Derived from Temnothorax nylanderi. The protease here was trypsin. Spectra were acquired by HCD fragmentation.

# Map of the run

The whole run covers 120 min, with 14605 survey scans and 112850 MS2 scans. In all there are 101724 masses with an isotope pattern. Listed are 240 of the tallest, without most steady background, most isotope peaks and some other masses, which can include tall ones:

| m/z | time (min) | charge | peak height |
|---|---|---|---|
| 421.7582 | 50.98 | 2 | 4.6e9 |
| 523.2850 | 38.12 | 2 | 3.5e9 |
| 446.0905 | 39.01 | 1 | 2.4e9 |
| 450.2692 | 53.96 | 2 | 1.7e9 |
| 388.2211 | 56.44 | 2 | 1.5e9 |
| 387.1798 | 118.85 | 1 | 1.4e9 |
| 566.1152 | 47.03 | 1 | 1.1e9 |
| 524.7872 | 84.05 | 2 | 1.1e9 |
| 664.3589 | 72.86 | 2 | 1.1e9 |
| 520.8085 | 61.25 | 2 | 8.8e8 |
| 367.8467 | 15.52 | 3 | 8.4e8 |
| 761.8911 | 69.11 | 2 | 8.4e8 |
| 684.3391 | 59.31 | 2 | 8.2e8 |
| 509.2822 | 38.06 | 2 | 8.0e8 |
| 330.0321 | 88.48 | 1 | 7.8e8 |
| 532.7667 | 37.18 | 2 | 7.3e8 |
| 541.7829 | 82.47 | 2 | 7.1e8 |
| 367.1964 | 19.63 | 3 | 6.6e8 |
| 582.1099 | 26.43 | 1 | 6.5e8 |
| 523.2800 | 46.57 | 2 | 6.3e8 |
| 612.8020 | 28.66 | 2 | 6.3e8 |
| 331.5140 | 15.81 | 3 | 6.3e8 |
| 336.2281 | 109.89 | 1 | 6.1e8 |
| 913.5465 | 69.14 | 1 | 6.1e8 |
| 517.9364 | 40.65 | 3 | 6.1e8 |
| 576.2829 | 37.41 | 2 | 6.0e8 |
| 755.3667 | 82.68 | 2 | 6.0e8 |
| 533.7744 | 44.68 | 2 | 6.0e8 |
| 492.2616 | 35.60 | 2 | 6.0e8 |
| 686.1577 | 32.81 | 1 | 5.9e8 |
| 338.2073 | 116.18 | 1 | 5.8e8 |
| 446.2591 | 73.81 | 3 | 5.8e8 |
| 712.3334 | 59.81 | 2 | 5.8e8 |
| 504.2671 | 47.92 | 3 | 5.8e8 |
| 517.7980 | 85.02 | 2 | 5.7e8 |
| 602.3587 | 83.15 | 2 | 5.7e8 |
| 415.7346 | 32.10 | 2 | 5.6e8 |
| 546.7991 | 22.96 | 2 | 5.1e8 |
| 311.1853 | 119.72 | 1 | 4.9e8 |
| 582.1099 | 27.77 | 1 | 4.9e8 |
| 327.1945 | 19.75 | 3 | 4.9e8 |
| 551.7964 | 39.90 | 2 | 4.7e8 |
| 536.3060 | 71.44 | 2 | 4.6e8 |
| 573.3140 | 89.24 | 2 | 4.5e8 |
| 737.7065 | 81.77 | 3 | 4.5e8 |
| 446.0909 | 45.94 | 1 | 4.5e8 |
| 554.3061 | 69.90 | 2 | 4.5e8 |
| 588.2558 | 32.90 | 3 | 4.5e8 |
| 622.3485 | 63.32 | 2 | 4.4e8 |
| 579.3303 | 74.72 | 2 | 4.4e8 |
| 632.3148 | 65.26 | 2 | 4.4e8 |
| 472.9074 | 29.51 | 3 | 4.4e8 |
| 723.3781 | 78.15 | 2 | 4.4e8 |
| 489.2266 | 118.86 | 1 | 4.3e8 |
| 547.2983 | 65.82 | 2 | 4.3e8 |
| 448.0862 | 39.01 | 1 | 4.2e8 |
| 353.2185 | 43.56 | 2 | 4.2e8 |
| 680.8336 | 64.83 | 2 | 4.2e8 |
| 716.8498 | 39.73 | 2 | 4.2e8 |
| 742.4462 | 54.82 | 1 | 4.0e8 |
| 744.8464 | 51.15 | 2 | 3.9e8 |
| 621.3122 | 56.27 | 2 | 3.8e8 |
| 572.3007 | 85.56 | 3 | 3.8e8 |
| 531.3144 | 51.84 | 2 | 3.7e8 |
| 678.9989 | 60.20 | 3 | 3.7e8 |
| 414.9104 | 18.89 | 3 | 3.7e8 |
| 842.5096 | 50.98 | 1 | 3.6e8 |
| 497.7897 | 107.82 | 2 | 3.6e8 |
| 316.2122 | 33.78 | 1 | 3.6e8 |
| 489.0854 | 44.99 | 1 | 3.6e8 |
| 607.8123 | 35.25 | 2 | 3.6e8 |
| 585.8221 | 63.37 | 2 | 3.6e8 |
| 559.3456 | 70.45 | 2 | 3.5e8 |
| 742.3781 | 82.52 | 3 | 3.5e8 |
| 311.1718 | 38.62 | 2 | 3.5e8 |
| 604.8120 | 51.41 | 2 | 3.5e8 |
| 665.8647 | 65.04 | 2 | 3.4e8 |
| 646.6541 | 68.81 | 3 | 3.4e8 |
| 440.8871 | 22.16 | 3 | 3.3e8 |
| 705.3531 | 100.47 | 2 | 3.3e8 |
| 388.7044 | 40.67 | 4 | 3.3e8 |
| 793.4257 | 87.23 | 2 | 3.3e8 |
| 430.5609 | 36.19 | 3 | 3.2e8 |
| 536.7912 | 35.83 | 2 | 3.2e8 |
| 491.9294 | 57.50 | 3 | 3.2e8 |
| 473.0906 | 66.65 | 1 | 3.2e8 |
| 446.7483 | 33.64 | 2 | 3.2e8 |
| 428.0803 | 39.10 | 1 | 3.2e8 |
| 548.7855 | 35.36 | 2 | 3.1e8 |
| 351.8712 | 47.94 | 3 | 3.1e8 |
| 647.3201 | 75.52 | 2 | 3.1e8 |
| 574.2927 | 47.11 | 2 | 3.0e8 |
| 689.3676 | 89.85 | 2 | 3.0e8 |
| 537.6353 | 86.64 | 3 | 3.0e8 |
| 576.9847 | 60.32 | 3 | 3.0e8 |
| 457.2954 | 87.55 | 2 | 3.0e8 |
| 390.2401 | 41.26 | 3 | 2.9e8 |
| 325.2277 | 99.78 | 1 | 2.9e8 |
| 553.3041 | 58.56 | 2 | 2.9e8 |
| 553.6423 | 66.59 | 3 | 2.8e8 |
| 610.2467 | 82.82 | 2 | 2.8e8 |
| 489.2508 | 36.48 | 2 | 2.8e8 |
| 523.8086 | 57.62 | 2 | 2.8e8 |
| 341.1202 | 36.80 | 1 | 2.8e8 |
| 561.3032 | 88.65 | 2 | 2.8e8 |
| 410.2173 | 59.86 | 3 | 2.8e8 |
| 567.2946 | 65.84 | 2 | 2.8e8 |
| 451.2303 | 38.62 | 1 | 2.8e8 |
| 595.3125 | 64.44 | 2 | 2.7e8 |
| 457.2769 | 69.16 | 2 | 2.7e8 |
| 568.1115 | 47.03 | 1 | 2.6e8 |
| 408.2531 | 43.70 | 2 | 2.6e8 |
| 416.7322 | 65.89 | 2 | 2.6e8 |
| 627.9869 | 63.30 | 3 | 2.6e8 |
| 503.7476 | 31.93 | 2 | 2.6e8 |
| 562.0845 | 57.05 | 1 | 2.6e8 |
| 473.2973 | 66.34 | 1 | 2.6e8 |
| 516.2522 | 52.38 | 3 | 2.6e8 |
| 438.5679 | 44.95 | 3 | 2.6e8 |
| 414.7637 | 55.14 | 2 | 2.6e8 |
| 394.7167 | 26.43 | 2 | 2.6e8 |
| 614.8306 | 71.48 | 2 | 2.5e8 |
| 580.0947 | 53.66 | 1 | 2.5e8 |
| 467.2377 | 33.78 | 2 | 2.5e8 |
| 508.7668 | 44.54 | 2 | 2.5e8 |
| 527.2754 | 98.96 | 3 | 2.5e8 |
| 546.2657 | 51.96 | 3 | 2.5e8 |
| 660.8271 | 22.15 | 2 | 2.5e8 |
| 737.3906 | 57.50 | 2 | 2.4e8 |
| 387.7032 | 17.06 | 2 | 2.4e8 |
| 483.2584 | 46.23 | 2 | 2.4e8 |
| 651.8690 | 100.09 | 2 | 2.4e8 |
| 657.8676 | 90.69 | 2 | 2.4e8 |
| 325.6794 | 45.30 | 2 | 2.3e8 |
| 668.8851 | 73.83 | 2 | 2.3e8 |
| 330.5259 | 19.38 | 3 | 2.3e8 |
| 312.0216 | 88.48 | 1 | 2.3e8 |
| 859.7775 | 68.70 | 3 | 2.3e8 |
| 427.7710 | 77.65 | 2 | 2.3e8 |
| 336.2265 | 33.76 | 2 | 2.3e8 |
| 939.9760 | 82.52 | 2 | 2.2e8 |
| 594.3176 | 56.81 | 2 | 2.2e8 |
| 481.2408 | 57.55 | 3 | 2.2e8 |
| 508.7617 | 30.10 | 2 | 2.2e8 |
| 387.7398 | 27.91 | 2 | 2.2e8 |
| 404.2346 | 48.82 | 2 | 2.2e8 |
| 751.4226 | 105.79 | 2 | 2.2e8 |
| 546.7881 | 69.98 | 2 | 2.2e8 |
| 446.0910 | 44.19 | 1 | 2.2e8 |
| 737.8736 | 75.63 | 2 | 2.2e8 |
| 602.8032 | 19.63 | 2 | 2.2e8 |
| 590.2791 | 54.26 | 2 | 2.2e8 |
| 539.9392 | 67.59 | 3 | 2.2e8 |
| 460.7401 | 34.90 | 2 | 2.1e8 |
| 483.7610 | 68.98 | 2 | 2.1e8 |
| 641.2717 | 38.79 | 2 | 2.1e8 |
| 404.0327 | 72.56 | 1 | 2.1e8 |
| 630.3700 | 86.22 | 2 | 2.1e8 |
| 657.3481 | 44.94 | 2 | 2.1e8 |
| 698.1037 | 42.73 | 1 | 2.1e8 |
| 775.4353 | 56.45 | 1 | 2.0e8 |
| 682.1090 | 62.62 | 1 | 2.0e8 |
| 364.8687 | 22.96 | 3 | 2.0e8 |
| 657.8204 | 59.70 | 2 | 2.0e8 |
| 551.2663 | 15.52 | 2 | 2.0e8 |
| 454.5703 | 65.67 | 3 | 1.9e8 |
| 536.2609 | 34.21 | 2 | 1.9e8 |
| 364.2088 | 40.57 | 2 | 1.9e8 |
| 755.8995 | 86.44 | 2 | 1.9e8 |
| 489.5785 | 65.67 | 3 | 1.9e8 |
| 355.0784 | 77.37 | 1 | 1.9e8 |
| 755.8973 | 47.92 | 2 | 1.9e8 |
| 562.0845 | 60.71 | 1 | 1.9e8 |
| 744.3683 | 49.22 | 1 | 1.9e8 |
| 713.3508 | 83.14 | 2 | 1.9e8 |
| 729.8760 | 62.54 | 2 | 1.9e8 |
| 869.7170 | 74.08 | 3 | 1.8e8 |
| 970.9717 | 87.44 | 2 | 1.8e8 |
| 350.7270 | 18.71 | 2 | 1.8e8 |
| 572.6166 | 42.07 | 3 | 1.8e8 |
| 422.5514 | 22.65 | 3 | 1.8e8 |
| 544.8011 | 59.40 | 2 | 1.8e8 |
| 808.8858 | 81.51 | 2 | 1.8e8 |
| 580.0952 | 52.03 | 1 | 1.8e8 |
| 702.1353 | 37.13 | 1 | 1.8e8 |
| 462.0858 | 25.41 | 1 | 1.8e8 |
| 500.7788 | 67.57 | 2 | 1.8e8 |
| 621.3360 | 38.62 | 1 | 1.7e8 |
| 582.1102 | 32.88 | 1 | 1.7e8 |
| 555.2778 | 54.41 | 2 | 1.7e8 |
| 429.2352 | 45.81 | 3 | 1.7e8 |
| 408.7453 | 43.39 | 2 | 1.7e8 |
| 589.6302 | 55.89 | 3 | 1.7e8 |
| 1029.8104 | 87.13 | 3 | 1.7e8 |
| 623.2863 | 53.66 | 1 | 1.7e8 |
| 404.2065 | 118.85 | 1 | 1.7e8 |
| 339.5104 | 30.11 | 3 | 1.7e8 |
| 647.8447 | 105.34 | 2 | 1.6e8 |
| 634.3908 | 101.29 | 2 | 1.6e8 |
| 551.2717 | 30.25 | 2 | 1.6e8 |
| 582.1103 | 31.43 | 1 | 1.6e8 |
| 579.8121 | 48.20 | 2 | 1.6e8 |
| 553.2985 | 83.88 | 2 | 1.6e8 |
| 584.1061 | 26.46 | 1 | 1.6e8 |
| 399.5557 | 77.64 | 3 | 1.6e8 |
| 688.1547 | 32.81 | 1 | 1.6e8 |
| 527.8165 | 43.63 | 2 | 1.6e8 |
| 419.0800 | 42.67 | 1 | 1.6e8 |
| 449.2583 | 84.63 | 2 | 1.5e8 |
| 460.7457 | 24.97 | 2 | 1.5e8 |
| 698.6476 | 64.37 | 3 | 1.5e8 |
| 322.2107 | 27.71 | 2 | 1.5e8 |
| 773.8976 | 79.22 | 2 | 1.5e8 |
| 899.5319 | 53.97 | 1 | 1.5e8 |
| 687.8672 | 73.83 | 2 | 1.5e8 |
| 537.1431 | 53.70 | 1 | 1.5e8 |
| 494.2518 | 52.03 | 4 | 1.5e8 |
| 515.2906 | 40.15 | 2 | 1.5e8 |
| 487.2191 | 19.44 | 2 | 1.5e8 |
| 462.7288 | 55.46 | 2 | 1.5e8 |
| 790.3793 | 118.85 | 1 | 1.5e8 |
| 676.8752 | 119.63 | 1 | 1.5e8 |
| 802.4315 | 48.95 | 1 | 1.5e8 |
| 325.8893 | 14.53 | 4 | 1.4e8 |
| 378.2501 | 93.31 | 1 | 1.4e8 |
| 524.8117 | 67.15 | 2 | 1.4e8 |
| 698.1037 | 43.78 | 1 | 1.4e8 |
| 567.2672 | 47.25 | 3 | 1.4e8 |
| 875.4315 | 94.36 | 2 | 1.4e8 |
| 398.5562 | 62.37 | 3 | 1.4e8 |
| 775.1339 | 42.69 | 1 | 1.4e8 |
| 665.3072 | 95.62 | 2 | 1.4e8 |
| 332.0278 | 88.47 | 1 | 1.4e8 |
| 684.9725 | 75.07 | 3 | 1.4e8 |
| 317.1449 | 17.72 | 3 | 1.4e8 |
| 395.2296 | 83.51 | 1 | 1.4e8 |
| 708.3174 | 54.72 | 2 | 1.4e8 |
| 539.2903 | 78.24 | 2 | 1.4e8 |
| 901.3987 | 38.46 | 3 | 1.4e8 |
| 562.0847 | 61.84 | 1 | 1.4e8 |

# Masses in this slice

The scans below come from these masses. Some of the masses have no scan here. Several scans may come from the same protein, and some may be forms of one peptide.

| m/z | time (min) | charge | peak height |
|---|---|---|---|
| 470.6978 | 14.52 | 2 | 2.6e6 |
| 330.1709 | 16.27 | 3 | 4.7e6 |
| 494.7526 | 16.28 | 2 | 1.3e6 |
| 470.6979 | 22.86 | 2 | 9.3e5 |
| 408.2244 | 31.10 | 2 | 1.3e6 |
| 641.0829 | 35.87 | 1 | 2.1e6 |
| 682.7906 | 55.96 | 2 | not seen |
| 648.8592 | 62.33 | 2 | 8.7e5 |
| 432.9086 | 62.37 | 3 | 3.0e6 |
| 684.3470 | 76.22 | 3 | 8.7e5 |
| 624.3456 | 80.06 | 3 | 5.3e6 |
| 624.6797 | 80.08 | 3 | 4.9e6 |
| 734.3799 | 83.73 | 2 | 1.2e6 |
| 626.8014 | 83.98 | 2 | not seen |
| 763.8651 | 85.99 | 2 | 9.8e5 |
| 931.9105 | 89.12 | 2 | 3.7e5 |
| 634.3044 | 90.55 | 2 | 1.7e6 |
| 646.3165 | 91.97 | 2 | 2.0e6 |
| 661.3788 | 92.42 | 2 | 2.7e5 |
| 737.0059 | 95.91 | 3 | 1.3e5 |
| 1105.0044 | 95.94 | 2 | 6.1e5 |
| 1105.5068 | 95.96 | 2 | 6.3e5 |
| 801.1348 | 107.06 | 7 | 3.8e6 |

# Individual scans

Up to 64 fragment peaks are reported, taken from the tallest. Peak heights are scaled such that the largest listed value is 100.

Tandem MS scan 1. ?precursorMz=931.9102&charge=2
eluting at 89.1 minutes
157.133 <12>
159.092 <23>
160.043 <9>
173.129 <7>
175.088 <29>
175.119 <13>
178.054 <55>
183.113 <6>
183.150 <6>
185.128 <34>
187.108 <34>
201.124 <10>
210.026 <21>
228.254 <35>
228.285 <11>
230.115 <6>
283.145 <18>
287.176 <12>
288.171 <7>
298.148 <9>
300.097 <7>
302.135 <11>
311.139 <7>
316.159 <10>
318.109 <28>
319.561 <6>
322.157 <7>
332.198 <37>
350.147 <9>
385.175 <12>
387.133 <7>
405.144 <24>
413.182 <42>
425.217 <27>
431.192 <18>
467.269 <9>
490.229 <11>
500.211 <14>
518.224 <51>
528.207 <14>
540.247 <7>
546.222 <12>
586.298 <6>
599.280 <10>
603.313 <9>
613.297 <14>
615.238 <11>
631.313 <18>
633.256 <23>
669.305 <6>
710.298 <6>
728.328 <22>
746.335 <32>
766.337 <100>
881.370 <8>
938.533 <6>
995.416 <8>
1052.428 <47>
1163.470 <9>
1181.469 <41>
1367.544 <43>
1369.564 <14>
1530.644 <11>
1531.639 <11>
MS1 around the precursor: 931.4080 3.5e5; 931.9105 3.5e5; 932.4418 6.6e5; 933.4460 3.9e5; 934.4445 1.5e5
Rank 1: IAFYWEGNDPEDYSR selected as M+1
Certainty: confident, 99%
Runners-up: nothing close
Source protein: Acetyl-coenzyme A synthetase (LOC112452480, A0A6J1PG36, Temnothorax curvispinosus)
Explained peaks:
ion	m/z
y1 +R	175.119
y3 +YS	425.217
y4 +D	540.247
y6 +PE	766.337
y7 +D	881.370
y8 +N	995.416
y9 +G	1052.428
y10 +E	1181.469
y11 +W	1367.544
b2 +IA	185.128
b3 +F	332.198
y10-H2O	1163.470
a2	157.133
W immonium	159.092

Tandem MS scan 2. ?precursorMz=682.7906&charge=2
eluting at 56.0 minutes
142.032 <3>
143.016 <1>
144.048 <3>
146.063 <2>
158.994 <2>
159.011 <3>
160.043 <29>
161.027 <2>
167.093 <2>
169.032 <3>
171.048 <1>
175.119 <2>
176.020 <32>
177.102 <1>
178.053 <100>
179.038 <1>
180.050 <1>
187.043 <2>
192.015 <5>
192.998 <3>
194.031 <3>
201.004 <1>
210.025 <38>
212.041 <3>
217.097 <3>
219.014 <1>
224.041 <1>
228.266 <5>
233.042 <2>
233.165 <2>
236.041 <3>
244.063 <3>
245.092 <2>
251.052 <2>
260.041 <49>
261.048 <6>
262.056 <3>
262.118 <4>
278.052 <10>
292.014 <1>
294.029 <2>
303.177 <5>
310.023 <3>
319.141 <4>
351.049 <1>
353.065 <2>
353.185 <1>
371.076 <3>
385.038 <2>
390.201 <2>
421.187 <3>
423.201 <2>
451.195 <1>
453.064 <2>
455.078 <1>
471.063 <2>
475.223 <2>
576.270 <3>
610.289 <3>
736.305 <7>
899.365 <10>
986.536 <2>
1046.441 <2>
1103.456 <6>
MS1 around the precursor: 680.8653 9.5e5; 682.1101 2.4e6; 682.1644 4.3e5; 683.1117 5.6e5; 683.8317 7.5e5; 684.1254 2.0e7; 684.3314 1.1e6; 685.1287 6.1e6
Rank 1: FNGFYC[+57.0215]TGDGAR
Certainty: fairly confident, 90%
Runners-up: nothing close
Source protein: Acetyl-coenzyme A synthetase (LOC112452480, A0A6J1PG36, Temnothorax curvispinosus)
Explained peaks:
ion	m/z
y1 +R	175.119
y3 +GA	303.177
y5 +GD	475.223
y6 +T	576.270
y7 +C[+57.0215]	736.305
y8 +Y	899.365
y9 +F	1046.441
y10 +G	1103.456
b2 +FN	262.118
b3 +G	319.141
b2-NH3	245.092

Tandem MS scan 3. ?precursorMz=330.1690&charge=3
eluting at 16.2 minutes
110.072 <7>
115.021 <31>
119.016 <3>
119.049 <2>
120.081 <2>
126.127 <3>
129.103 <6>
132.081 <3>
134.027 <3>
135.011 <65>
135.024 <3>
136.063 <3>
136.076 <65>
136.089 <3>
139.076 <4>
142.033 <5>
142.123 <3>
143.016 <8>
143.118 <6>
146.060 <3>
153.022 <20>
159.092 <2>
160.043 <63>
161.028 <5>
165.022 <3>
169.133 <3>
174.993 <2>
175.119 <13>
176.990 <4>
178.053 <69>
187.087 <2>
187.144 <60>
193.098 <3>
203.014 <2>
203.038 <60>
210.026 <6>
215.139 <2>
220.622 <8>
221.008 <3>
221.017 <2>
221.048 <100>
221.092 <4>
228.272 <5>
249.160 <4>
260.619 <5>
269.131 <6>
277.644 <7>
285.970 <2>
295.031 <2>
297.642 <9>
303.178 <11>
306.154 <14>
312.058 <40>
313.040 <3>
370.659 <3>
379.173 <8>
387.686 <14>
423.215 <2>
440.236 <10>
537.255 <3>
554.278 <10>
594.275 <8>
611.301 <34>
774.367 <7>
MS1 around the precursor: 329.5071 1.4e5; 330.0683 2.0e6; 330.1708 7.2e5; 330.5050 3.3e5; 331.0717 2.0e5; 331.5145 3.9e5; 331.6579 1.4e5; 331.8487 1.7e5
Rank 1: TLYGNHQR
Certainty: fairly confident, 90%
Runners-up: nothing close
Source protein: Acetyl-coenzyme A synthetase (LOC112452480, A0A6J1PG36, Temnothorax curvispinosus)
Explained peaks:
ion	m/z
y1 +R	175.119
y2 +Q	303.178
y3 +H	440.236
y3^2	220.622
y4 +N	554.278
y4^2	277.644
y5 +G	611.301
y5^2	306.154
y6 +Y	774.367
y6^2	387.686
b2 +TL	215.139
y4-NH3	537.255
y4-NH3^2	269.131
y5-NH3	594.275
y5-NH3^2	297.642
y6-NH3^2	379.173
a2	187.144
H immonium	110.072
Y immonium	136.076

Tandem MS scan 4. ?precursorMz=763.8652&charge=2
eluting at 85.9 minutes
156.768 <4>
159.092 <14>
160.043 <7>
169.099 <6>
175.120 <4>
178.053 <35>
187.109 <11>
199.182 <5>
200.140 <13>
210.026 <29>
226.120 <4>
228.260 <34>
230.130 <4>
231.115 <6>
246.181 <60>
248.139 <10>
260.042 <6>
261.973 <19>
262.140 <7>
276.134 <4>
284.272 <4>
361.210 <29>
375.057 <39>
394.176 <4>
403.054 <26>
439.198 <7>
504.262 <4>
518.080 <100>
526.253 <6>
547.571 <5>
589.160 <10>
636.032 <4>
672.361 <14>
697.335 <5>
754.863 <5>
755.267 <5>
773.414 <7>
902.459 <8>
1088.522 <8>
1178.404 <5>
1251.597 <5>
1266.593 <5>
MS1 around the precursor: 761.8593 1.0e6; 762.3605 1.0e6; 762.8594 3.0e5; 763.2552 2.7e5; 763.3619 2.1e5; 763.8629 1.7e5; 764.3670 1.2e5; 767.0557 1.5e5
Rank 1: QFYWETPAIEDK
Certainty: confident, 99%
Runners-up: nothing close
Source protein: Acetyl-coenzyme A synthetase (LOC112452480, A0A6J1PG36, Temnothorax curvispinosus)
Explained peaks:
ion	m/z
y2 +DK	262.140
y4 +IE	504.262
y6 +PA	672.361
y7 +T	773.414
y8 +E	902.459
y9 +W	1088.522
y10 +Y	1251.597
b2 +QF	276.134
b3 +Y	439.198
a2	248.139
parent-H2O^2	754.863
W immonium	159.092

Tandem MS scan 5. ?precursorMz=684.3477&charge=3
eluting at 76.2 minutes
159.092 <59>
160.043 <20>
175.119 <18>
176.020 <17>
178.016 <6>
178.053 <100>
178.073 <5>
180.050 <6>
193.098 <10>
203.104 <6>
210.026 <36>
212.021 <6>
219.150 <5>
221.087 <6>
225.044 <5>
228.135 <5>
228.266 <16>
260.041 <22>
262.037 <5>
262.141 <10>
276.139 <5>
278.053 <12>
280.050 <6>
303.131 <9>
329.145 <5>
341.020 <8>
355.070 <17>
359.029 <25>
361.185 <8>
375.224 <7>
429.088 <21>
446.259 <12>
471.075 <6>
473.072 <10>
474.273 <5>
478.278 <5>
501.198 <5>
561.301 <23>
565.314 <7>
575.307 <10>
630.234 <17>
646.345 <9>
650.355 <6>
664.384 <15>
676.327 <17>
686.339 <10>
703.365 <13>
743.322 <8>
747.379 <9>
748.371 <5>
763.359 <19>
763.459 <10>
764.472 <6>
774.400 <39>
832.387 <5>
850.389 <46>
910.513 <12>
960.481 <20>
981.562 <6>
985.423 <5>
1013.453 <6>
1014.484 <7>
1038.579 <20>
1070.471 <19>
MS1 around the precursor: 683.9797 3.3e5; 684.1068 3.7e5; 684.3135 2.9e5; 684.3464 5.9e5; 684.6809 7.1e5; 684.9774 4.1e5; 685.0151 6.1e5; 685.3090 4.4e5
Rank 1: IGAVHSVVFAGYSSDSLADR
Certainty: confident, 99%
Runners-up: nothing close
Source protein: Acetyl-coenzyme A synthetase (LOC112452480, A0A6J1PG36, Temnothorax curvispinosus)
Explained peaks:
ion	m/z
y1 +R	175.119
y3 +AD	361.185
y4 +L	474.273
y5 +S	561.301
y6 +D	676.327
y7 +S	763.359
y8 +S	850.389
y9 +Y	1013.453
y10 +G	1070.471
b5	478.278
b6 +S	565.314
b7 +V	664.384
b8 +V	763.459
b9 +F	910.513
b10 +A	981.562
b11 +G	1038.579
y8-H2O	832.387
y19-H2O^2	960.481
GAV internal	228.135

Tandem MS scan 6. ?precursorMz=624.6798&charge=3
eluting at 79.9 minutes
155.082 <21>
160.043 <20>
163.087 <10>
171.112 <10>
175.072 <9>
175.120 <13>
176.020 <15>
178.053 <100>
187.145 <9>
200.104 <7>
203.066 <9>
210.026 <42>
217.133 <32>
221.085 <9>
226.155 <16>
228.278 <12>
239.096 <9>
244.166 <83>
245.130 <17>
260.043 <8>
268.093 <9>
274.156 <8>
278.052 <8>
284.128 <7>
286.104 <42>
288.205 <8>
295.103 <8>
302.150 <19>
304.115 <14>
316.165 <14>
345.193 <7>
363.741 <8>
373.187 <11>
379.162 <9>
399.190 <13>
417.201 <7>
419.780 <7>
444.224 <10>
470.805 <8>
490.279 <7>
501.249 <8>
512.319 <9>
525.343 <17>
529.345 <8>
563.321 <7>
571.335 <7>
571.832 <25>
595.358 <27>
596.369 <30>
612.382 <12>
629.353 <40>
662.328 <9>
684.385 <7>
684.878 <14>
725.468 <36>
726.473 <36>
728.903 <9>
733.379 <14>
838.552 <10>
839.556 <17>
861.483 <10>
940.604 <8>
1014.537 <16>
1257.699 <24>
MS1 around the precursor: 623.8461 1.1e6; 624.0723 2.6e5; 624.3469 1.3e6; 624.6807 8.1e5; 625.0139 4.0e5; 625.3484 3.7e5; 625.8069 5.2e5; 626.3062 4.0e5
Rank 1: IGPFAQPDAIQHAPALPK selected as M+1
Certainty: fairly confident, 90%
Runners-up: nothing close
Source protein: Acetyl-coenzyme A synthetase (LOC112452480, A0A6J1PG36, Temnothorax curvispinosus)
Explained peaks:
ion	m/z
y2 +PK	244.166
y5 +PAL	525.343
y6 +A	596.369
y8 +QH	861.483
y12	1257.699
y12^2	629.353
y14^2 +AQ	728.903
b2 +IG	171.112
y2-H2O	226.155
y13-H2O^2	684.385
y13-NH3^2	684.878
GPF internal	302.150
PFA internal	316.165
GPFA internal	373.187
PFAQ internal	444.224
PDAIQH internal	662.328

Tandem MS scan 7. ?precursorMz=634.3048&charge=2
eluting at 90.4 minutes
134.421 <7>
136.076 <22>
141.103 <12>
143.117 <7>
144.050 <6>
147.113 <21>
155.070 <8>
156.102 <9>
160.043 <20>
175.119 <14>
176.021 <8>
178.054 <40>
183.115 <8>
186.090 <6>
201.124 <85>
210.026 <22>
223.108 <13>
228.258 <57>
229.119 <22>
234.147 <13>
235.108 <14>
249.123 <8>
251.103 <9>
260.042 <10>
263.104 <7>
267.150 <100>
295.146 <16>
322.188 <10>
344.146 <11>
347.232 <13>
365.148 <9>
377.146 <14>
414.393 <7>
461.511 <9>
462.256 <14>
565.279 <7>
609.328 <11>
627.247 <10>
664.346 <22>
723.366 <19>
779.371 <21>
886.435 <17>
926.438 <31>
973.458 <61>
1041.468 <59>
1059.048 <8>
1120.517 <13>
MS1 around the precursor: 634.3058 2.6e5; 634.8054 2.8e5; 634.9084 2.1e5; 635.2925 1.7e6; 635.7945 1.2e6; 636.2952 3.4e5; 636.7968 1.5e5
Rank 1: FFSYNFDLSK
Certainty: confident, 99%
Runners-up: nothing close
Source protein: Acetyl-coenzyme A synthetase (LOC112452480, A0A6J1PG36, Temnothorax curvispinosus)
Explained peaks:
ion	m/z
y1 +K	147.113
y2 +S	234.147
y3 +L	347.232
y4 +D	462.256
y5 +F	609.328
y6 +N	723.366
y7 +Y	886.435
y8 +S	973.458
y9 +F	1120.517
b2 +FF	295.146
a2	267.150
SYN internal	365.148
NFD internal	377.146
Y immonium	136.076
Probable co-eluting peptide: DIDFDVNEFR, charge 2, m/z 635.29; its peaks: y1 175.119, b2 229.119, y2 322.188, b3 344.146, y4 565.279, y5 664.346, y6 779.371, y7 926.438, y8 1041.468

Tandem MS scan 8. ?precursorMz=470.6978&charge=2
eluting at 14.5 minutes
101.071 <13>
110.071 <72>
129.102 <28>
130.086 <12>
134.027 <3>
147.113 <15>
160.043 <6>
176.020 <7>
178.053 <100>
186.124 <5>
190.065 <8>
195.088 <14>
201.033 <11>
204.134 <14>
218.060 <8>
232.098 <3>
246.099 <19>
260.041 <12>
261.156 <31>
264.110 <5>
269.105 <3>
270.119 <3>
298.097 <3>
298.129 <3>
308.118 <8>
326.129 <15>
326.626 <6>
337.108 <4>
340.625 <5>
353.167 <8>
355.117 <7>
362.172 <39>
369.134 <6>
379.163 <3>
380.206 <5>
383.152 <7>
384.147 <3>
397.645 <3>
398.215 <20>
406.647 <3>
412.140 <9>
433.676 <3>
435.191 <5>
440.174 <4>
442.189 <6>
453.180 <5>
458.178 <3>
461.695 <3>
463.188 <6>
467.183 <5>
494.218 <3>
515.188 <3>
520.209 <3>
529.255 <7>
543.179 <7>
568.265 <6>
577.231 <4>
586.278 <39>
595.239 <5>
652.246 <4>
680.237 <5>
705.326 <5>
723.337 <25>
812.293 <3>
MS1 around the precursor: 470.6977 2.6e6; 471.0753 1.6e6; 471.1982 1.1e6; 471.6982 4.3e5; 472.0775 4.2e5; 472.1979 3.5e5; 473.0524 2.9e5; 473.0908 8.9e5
Rank 1: DMVSSC[+57.0215]GGK
Certainty: confident, 98%
Runners-up: nothing close
Source protein: Mediator of DNA damage checkpoint protein 1 (LOC112454605, A0A6J1PSA6, Temnothorax curvispinosus)
Explained peaks:
ion	m/z
y1 +K	147.113
y2 +G	204.134
y3 +G	261.156
y6^2 +SSC[+57.0215]	298.129
b5	520.209
b6 +C[+57.0215]	680.237
y1-H2O	129.102
y1-NH3	130.086
y2-H2O	186.124
y5-NH3^2	246.099
a6	652.246
parent-H2O^2	461.695

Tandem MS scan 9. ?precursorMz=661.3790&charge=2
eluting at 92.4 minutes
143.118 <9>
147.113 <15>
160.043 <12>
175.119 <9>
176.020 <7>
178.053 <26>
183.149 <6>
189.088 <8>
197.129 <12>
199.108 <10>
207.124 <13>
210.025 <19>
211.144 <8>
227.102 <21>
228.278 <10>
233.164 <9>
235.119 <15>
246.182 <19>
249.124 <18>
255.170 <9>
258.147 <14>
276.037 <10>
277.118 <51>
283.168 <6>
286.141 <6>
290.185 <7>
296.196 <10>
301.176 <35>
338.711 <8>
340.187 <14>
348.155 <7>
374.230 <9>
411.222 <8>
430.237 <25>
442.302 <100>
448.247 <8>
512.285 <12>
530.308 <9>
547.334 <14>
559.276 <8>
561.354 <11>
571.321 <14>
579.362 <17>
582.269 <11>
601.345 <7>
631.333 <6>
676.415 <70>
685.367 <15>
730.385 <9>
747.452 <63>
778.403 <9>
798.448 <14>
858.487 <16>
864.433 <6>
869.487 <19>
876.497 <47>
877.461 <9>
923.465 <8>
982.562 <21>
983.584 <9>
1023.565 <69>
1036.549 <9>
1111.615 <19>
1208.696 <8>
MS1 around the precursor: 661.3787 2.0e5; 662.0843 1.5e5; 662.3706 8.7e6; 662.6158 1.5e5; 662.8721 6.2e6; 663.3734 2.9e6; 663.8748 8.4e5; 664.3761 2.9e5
Rank 1: IPELAINPLGER
Certainty: fairly confident, 90%
Runners-up: nothing close
Source protein: Calcineurin B homologous protein 1 (LOC112455346, A0A6J1PT22, Temnothorax curvispinosus)
Explained peaks:
ion	m/z
y1 +R	175.119
y5	571.321
y6 +N	685.367
y7 +I	798.448
y8 +A	869.487
y9 +L	982.562
y10 +E	1111.615
b2 +IP	211.144
b3 +E	340.187
a2	183.149

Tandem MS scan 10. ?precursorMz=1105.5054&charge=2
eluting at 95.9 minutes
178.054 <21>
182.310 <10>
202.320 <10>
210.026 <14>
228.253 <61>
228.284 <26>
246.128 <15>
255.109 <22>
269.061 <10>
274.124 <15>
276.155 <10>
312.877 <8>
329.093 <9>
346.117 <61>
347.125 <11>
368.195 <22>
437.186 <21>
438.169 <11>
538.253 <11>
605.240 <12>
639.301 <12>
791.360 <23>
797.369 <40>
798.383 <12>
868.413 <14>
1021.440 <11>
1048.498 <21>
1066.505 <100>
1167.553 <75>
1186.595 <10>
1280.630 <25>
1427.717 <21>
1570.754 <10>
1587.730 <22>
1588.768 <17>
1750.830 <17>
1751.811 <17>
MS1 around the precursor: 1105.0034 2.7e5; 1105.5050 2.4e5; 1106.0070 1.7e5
Rank 1: GQC[+57.0215]LYC[+57.0215]FITPTAGTTFDEK selected as M+1
Certainty: confident, 99%
Runners-up: nothing close
Source protein: Acetyl-coenzyme A synthetase (LOC112452480, A0A6J1PG36, Temnothorax curvispinosus)
Explained peaks:
ion	m/z
y2 +EK	276.155
y4 +FD	538.253
y5 +T	639.301
y7 +GT	797.369
y8 +A	868.413
y10 +PT	1066.505
y11 +T	1167.553
y12 +I	1280.630
y13 +F	1427.717
y14 +C[+57.0215]	1587.730
y15 +Y	1750.830
b3 +GQC[+57.0215]	346.117
y10-H2O	1048.498
b3-NH3	329.093
b5-NH3	605.240
C[+57.0215]L-CO internal	246.128
C[+57.0215]L internal	274.124
C[+57.0215]LY internal	437.186

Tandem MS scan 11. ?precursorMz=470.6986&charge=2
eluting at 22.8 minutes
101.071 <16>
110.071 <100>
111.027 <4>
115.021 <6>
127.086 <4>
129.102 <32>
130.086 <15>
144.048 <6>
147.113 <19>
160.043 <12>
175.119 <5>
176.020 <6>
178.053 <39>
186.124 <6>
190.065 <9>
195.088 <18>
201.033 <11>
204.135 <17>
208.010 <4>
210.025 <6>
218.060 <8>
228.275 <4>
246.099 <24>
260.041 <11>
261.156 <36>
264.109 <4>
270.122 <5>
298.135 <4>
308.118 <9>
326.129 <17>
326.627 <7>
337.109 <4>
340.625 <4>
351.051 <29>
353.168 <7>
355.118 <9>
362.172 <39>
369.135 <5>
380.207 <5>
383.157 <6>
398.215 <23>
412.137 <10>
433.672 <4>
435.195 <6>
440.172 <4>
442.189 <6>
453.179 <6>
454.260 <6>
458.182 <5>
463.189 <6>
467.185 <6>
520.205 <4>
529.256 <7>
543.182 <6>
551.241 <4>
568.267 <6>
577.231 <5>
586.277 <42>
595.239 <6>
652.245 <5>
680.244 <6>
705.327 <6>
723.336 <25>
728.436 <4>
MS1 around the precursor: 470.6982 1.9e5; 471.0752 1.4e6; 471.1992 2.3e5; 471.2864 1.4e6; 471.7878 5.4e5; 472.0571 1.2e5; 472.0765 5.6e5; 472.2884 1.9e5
Same precursor as scan 8, but 8 min later. Recurring here: scan 8's b5, b6, y1, y2 and y3.
Rank 1: DMVSSC[+57.0215]GGK
Certainty: confident, 99%
Runners-up: nothing close
Source protein: Mediator of DNA damage checkpoint protein 1 (LOC112454605, A0A6J1PSA6, Temnothorax curvispinosus)
Explained peaks:
ion	m/z
y1 +K	147.113
y2 +G	204.135
y3 +G	261.156
b5	520.205
b6 +C[+57.0215]	680.244
y1-H2O	129.102
y1-NH3	130.086
y2-H2O	186.124
y5-NH3^2	246.099
y6-H2O	577.231
a6	652.245

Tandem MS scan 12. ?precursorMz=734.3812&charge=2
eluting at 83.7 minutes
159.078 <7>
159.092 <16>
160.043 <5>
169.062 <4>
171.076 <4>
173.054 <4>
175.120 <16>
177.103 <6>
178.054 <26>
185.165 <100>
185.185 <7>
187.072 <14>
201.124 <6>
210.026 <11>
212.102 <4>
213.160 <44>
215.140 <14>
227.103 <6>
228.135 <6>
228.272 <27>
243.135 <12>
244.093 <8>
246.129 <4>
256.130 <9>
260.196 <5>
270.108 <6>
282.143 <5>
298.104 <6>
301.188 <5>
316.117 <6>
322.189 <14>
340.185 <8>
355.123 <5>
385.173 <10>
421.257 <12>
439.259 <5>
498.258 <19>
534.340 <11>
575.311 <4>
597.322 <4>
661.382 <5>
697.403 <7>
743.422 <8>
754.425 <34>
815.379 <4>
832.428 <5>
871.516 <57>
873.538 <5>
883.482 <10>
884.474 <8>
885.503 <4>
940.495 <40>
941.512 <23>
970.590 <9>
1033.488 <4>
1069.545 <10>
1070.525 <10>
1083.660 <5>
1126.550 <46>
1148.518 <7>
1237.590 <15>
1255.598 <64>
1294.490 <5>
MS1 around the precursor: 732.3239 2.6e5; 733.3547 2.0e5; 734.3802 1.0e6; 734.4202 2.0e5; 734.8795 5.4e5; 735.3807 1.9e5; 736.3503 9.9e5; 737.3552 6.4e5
Rank 1: VIEGEGEGYLVFR
Certainty: confident, 99%
Runners-up: nothing close
Source protein: Acetyl-coenzyme A synthetase (LOC112452480, A0A6J1PG36, Temnothorax curvispinosus)
Explained peaks:
ion	m/z
y1 +R	175.120
y2 +F	322.189
y3 +V	421.257
y4 +L	534.340
y5 +Y	697.403
y6 +G	754.425
y7 +E	883.482
y8 +G	940.495
y9 +E	1069.545
y10 +G	1126.550
y11 +E	1255.598
b2 +VI	213.160
y11-H2O	1237.590
a2	185.165
EG-CO internal	159.078
EG-H2O internal	169.062
EG internal	187.072
IE-CO internal	215.140
IE internal	243.135
GEG internal	244.093
EGE-H2O internal	298.104
EGE internal	316.117

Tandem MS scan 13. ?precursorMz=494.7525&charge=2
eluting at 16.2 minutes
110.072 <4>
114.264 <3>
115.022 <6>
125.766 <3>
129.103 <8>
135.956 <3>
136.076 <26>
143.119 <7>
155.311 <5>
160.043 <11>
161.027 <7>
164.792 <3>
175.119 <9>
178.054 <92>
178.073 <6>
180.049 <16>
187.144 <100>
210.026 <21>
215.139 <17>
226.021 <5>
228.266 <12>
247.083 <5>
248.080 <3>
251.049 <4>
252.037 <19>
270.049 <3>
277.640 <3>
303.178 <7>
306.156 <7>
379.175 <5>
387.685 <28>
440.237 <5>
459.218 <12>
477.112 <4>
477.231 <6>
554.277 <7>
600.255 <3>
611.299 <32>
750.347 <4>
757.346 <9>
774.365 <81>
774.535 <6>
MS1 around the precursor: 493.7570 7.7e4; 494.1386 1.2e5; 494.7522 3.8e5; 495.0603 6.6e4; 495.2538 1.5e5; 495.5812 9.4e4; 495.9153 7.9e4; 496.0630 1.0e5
The same neutral mass as scan 3, in a different charge state and at about the same time. Recurring here: that scan's y2, y3, y4, y4^2, y5, y5^2, y6 and y6^2.
Rank 1: TLYGNHQR
Certainty: confident, 99%
Runners-up: nothing close
Source protein: Acetyl-coenzyme A synthetase (LOC112452480, A0A6J1PG36, Temnothorax curvispinosus)
Explained peaks:
ion	m/z
y1 +R	175.119
y2 +Q	303.178
y3 +H	440.237
y4 +N	554.277
y4^2	277.640
y5 +G	611.299
y5^2	306.156
y6 +Y	774.365
y6^2	387.685
b2 +TL	215.139
y6-NH3	757.346
y6-NH3^2	379.175
a2	187.144
H immonium	110.072
Y immonium	136.076

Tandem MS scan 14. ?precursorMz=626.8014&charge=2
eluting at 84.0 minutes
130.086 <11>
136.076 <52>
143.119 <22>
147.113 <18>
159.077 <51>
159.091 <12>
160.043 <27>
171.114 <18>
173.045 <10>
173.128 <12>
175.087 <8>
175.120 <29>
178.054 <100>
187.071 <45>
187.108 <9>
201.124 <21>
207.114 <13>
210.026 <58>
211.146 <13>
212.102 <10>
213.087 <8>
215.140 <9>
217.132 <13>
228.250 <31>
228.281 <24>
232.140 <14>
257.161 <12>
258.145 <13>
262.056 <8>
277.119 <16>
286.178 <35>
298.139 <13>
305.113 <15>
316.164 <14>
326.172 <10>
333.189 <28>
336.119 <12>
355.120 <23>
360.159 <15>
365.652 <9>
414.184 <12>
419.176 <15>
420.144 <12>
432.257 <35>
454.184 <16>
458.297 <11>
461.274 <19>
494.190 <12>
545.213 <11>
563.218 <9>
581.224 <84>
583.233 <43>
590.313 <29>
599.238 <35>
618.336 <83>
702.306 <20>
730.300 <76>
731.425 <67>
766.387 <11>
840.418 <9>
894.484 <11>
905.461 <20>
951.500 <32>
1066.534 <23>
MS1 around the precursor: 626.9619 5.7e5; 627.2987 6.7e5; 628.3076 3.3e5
Rank 1: DADGYLWVTGR
Certainty: confident, 99%
Runners-up: nothing close
Source protein: Acetyl-coenzyme A synthetase (LOC112452480, A0A6J1PG36, Temnothorax curvispinosus)
Explained peaks:
ion	m/z
y1 +R	175.120
y2 +G	232.140
y3 +T	333.189
y4 +V	432.257
y5 +W	618.336
y6 +L	731.425
y7 +Y	894.484
y8 +G	951.500
y9 +D	1066.534
b2 +DA	187.071
y3-NH3	316.164
a2	159.077
VTG internal	258.145
DGY internal	336.119
Y immonium	136.076
W immonium	159.091

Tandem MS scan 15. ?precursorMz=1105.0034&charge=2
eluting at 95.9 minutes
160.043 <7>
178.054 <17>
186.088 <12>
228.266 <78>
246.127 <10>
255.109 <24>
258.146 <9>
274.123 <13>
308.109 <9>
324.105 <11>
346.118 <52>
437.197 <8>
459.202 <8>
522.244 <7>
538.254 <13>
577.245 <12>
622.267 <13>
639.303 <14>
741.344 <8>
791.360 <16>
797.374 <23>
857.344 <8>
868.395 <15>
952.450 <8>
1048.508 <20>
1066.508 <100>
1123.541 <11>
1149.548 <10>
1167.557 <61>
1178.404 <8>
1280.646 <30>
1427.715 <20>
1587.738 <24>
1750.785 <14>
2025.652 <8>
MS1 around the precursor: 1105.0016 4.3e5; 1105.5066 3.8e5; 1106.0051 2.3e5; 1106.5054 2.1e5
Rank 1: GQC[+57.0215]LYC[+57.0215]FITPTAGTTFDEK
Certainty: confident, 99%
Runners-up: nothing close
Source protein: Acetyl-coenzyme A synthetase (LOC112452480, A0A6J1PG36, Temnothorax curvispinosus)
Explained peaks:
ion	m/z
y4	538.254
y5 +T	639.303
y7 +GT	797.374
y8 +A	868.395
y10 +PT	1066.508
y11 +T	1167.557
y12 +I	1280.646
y13 +F	1427.715
y14 +C[+57.0215]	1587.738
y15 +Y	1750.785
b2 +GQ	186.088
b3 +C[+57.0215]	346.118
b4 +L	459.202
b5 +Y	622.267
y2-H2O	258.146
y10-H2O	1048.508
y11-H2O	1149.548
C[+57.0215]L-CO internal	246.127
C[+57.0215]L internal	274.123
C[+57.0215]F internal	308.109
YC[+57.0215] internal	324.105

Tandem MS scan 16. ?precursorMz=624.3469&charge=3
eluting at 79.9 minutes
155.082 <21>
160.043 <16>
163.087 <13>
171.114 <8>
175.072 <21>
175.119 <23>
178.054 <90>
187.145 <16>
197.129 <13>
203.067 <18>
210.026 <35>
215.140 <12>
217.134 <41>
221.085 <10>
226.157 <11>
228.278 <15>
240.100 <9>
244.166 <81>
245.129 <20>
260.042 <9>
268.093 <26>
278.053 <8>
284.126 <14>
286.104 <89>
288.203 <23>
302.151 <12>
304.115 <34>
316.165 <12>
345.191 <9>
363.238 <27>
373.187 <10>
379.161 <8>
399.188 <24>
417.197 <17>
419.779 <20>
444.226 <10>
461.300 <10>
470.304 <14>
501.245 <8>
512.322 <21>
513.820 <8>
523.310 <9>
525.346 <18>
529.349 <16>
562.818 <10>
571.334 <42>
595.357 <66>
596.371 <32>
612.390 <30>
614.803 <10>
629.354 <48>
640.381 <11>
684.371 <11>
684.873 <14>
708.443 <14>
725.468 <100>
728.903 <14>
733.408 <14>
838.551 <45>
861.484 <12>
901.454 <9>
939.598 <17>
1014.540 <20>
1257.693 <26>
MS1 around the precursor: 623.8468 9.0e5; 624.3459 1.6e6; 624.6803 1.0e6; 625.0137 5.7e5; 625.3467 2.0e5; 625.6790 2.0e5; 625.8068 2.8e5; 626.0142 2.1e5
Rank 1: IGPFAQPDAIQHAPALPK
Certainty: fairly confident, 90%
Runners-up: nothing close
Source protein: Acetyl-coenzyme A synthetase (LOC112452480, A0A6J1PG36, Temnothorax curvispinosus)
Explained peaks:
ion	m/z
y2 +PK	244.166
y5 +PAL	525.346
y6 +A	596.371
y8 +QH	861.484
y10^2 +AI	523.310
y12 +PD	1257.693
y12^2	629.354
y14^2 +AQ	728.903
b2 +IG	171.114
y2-H2O	226.157
y13-H2O^2	684.371
y13-NH3^2	684.873

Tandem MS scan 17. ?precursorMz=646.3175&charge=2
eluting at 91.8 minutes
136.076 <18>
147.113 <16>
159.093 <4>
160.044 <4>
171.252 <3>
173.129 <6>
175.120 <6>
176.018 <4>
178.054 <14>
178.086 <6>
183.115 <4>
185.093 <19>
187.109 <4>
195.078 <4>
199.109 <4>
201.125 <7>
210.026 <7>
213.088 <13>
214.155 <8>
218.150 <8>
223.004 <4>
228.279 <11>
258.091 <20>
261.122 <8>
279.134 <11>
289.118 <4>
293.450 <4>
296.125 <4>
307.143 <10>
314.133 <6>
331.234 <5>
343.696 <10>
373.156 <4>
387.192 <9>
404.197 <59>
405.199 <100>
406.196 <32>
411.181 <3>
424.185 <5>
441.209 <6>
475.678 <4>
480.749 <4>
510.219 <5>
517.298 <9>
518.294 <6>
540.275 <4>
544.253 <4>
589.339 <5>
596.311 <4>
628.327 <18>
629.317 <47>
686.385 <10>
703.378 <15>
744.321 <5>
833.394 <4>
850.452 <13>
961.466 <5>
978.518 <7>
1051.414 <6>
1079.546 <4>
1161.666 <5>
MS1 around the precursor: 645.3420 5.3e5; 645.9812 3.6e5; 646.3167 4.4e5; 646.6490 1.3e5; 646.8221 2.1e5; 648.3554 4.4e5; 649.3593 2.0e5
Rank 1: DPTQFWGEIAK
Certainty: fairly confident, 90%
Runners-up: nothing close
Source protein: Acetyl-coenzyme A synthetase (LOC112452480, A0A6J1PG36, Temnothorax curvispinosus)
Explained peaks:
ion	m/z
y1 +K	147.113
y2 +A	218.150
y3 +I	331.234
y5 +GE	517.298
y6 +W	703.378
y7 +F	850.452
y8 +Q	978.518
y9 +T	1079.546
y9^2	540.275
b2 +DP	213.088
b3 +T	314.133
y2-NH3	201.125
y8-NH3	961.466
y8-H2O^2	480.749
b2-H2O	195.078
b3-H2O	296.125
b4-H2O	424.185
a2	185.093
W immonium	159.093

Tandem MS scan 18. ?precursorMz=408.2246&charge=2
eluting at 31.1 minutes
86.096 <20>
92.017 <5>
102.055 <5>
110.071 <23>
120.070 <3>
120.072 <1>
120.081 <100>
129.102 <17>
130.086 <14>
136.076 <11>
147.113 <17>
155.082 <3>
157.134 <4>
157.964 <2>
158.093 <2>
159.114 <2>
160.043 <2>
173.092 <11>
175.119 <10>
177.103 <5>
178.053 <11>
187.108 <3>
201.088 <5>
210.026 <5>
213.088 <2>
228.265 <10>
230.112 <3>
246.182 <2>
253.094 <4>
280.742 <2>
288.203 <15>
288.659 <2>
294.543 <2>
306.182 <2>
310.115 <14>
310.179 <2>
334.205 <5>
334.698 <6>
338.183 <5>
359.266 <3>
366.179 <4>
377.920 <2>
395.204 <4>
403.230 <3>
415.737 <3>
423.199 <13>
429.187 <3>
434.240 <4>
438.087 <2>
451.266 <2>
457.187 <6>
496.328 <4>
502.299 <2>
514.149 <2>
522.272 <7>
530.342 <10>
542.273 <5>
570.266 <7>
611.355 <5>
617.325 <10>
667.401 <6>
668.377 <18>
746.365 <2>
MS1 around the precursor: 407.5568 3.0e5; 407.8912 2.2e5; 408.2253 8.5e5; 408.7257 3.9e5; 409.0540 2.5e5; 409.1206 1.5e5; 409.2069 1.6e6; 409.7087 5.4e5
Rank 1: FGDHLVK
Certainty: confident, 99%
Runners-up: nothing close
Source protein: Acetyl-coenzyme A synthetase (LOC112452480, A0A6J1PG36, Temnothorax curvispinosus)
Explained peaks:
ion	m/z
y1 +K	147.113
y2 +V	246.182
y3 +L	359.266
y4 +H	496.328
y5 +D	611.355
y5^2	306.182
y6 +G	668.377
y6^2	334.698
b4	457.187
b5 +L	570.266
y1-H2O	129.102
y1-NH3	130.086
a2	177.103
a5	542.273
DH internal	253.094
GDH internal	310.115
DHL internal	366.179
GDHL internal	423.199
L/I immonium	86.096
H immonium	110.071
F immonium	120.081

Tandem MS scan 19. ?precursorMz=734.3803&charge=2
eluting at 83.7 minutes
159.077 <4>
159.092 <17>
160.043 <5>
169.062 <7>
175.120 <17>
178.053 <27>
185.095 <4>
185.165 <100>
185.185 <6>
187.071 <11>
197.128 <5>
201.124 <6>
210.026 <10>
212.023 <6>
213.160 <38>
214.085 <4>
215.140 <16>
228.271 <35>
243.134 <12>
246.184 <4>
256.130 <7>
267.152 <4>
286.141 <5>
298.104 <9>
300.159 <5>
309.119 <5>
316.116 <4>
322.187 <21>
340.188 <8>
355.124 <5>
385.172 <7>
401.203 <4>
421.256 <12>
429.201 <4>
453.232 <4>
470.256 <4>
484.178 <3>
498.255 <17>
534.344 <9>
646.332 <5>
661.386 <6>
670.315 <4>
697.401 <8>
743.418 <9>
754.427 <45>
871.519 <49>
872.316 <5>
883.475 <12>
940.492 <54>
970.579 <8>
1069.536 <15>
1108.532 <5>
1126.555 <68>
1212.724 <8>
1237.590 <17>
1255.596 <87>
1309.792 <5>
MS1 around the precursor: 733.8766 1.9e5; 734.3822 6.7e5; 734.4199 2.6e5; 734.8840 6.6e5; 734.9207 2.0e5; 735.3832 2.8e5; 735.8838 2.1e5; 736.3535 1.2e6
Same precursor as scan 12 and at about the same time. The peaks in common include scan 12's y4, y5, y6, y7, y8, y9, y10 and y11.
Rank 1: VIEGEGEGYLVFR
Certainty: confident, 99%
Runners-up: nothing close
Source protein: Acetyl-coenzyme A synthetase (LOC112452480, A0A6J1PG36, Temnothorax curvispinosus)
Explained peaks:
ion	m/z
y1 +R	175.120
y2 +F	322.187
y3 +V	421.256
y4 +L	534.344
y5 +Y	697.401
y6 +G	754.427
y7 +E	883.475
y8 +G	940.492
y9 +E	1069.536
y10 +G	1126.555
y11 +E	1255.596
b2 +VI	213.160
y10-H2O	1108.532
y11-H2O	1237.590
a2	185.165
EG-CO internal	159.077
EG-H2O internal	169.062
EG internal	187.071
IE-CO internal	215.140
IE internal	243.134
EGE-H2O internal	298.104
IEG internal	300.159
EGE internal	316.116
IEGE internal	429.201

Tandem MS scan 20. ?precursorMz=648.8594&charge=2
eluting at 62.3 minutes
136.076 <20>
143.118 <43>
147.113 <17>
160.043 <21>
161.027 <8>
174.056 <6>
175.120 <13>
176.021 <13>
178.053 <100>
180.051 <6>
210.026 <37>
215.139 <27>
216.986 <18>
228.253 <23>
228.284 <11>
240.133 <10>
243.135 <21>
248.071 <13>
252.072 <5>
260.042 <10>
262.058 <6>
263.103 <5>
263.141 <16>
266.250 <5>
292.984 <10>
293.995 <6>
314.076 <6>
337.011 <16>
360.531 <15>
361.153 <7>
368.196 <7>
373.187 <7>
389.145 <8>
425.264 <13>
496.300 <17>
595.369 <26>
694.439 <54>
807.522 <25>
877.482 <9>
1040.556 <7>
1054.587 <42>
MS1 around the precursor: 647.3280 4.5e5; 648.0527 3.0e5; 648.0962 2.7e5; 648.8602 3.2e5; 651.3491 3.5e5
Rank 1: LESC[+57.0215]IVVAHLR
Certainty: confident, 99%
Runners-up: nothing close
Source protein: Acetyl-coenzyme A synthetase (LOC112452480, A0A6J1PG36, Temnothorax curvispinosus)
Explained peaks:
ion	m/z
y1 +R	175.120
y3 +HL	425.264
y4 +A	496.300
y5 +V	595.369
y6 +V	694.439
y7 +I	807.522
y9 +SC[+57.0215]	1054.587
b2 +LE	243.135
a2	215.139
SC[+57.0215]I internal	361.153

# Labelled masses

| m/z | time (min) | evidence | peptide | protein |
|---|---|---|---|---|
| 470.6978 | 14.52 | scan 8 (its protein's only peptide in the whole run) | DMVSSC[+57.0215]GGK | Mediator of DNA damage checkpoint protein 1 (A0A6J1PSA6) (rests on one peptide) |
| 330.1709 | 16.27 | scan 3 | TLYGNHQR | Acetyl-coenzyme A synthetase (A0A6J1PG36) |
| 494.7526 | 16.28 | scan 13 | TLYGNHQR | Acetyl-coenzyme A synthetase (A0A6J1PG36) |
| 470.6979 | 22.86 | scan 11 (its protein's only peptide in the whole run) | DMVSSC[+57.0215]GGK | Mediator of DNA damage checkpoint protein 1 (A0A6J1PSA6) (rests on one peptide) |
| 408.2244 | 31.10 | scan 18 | FGDHLVK | Acetyl-coenzyme A synthetase (A0A6J1PG36) |
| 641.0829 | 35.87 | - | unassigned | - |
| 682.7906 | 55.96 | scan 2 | FNGFYC[+57.0215]TGDGAR | Acetyl-coenzyme A synthetase (A0A6J1PG36) |
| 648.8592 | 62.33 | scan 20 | LESC[+57.0215]IVVAHLR | Acetyl-coenzyme A synthetase (A0A6J1PG36) |
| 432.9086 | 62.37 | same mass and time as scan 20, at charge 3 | LESC[+57.0215]IVVAHLR | Acetyl-coenzyme A synthetase (A0A6J1PG36) |
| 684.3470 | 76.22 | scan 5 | IGAVHSVVFAGYSSDSLADR | Acetyl-coenzyme A synthetase (A0A6J1PG36) |
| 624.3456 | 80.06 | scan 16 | IGPFAQPDAIQHAPALPK | Acetyl-coenzyme A synthetase (A0A6J1PG36) |
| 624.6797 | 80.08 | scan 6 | IGPFAQPDAIQHAPALPK selected as M+1 | Acetyl-coenzyme A synthetase (A0A6J1PG36) |
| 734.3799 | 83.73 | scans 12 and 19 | VIEGEGEGYLVFR | Acetyl-coenzyme A synthetase (A0A6J1PG36) |
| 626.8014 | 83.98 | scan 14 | DADGYLWVTGR | Acetyl-coenzyme A synthetase (A0A6J1PG36) |
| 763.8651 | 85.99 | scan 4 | QFYWETPAIEDK | Acetyl-coenzyme A synthetase (A0A6J1PG36) |
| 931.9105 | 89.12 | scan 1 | IAFYWEGNDPEDYSR selected as M+1 | Acetyl-coenzyme A synthetase (A0A6J1PG36) |
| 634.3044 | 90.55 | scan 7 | FFSYNFDLSK | Acetyl-coenzyme A synthetase (A0A6J1PG36) |
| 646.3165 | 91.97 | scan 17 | DPTQFWGEIAK | Acetyl-coenzyme A synthetase (A0A6J1PG36) |
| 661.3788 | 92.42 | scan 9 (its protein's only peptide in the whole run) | IPELAINPLGER | Calcineurin B homologous protein 1 (A0A6J1PT22) (rests on one peptide) |
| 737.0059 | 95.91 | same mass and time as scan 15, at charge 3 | GQC[+57.0215]LYC[+57.0215]FITPTAGTTFDEK | Acetyl-coenzyme A synthetase (A0A6J1PG36) |
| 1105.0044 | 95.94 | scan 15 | GQC[+57.0215]LYC[+57.0215]FITPTAGTTFDEK | Acetyl-coenzyme A synthetase (A0A6J1PG36) |
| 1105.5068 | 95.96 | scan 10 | GQC[+57.0215]LYC[+57.0215]FITPTAGTTFDEK selected as M+1 | Acetyl-coenzyme A synthetase (A0A6J1PG36) |
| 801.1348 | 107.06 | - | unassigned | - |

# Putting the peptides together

- Scans 1, 2, 3, 4, 5, 6, 7, 10, 12, 13, 14, 15, 16, 17, 18, 19 and 20: 13 peptides of Acetyl-coenzyme A synthetase (LOC112452480, A0A6J1PG36, Temnothorax curvispinosus). These scans cover residues 34-66, 98-112, 160-179, 221-231, 397-403, 485-497, 506-513, 522-533, 535-545, 586-604 and 617-634 of its 677 residues.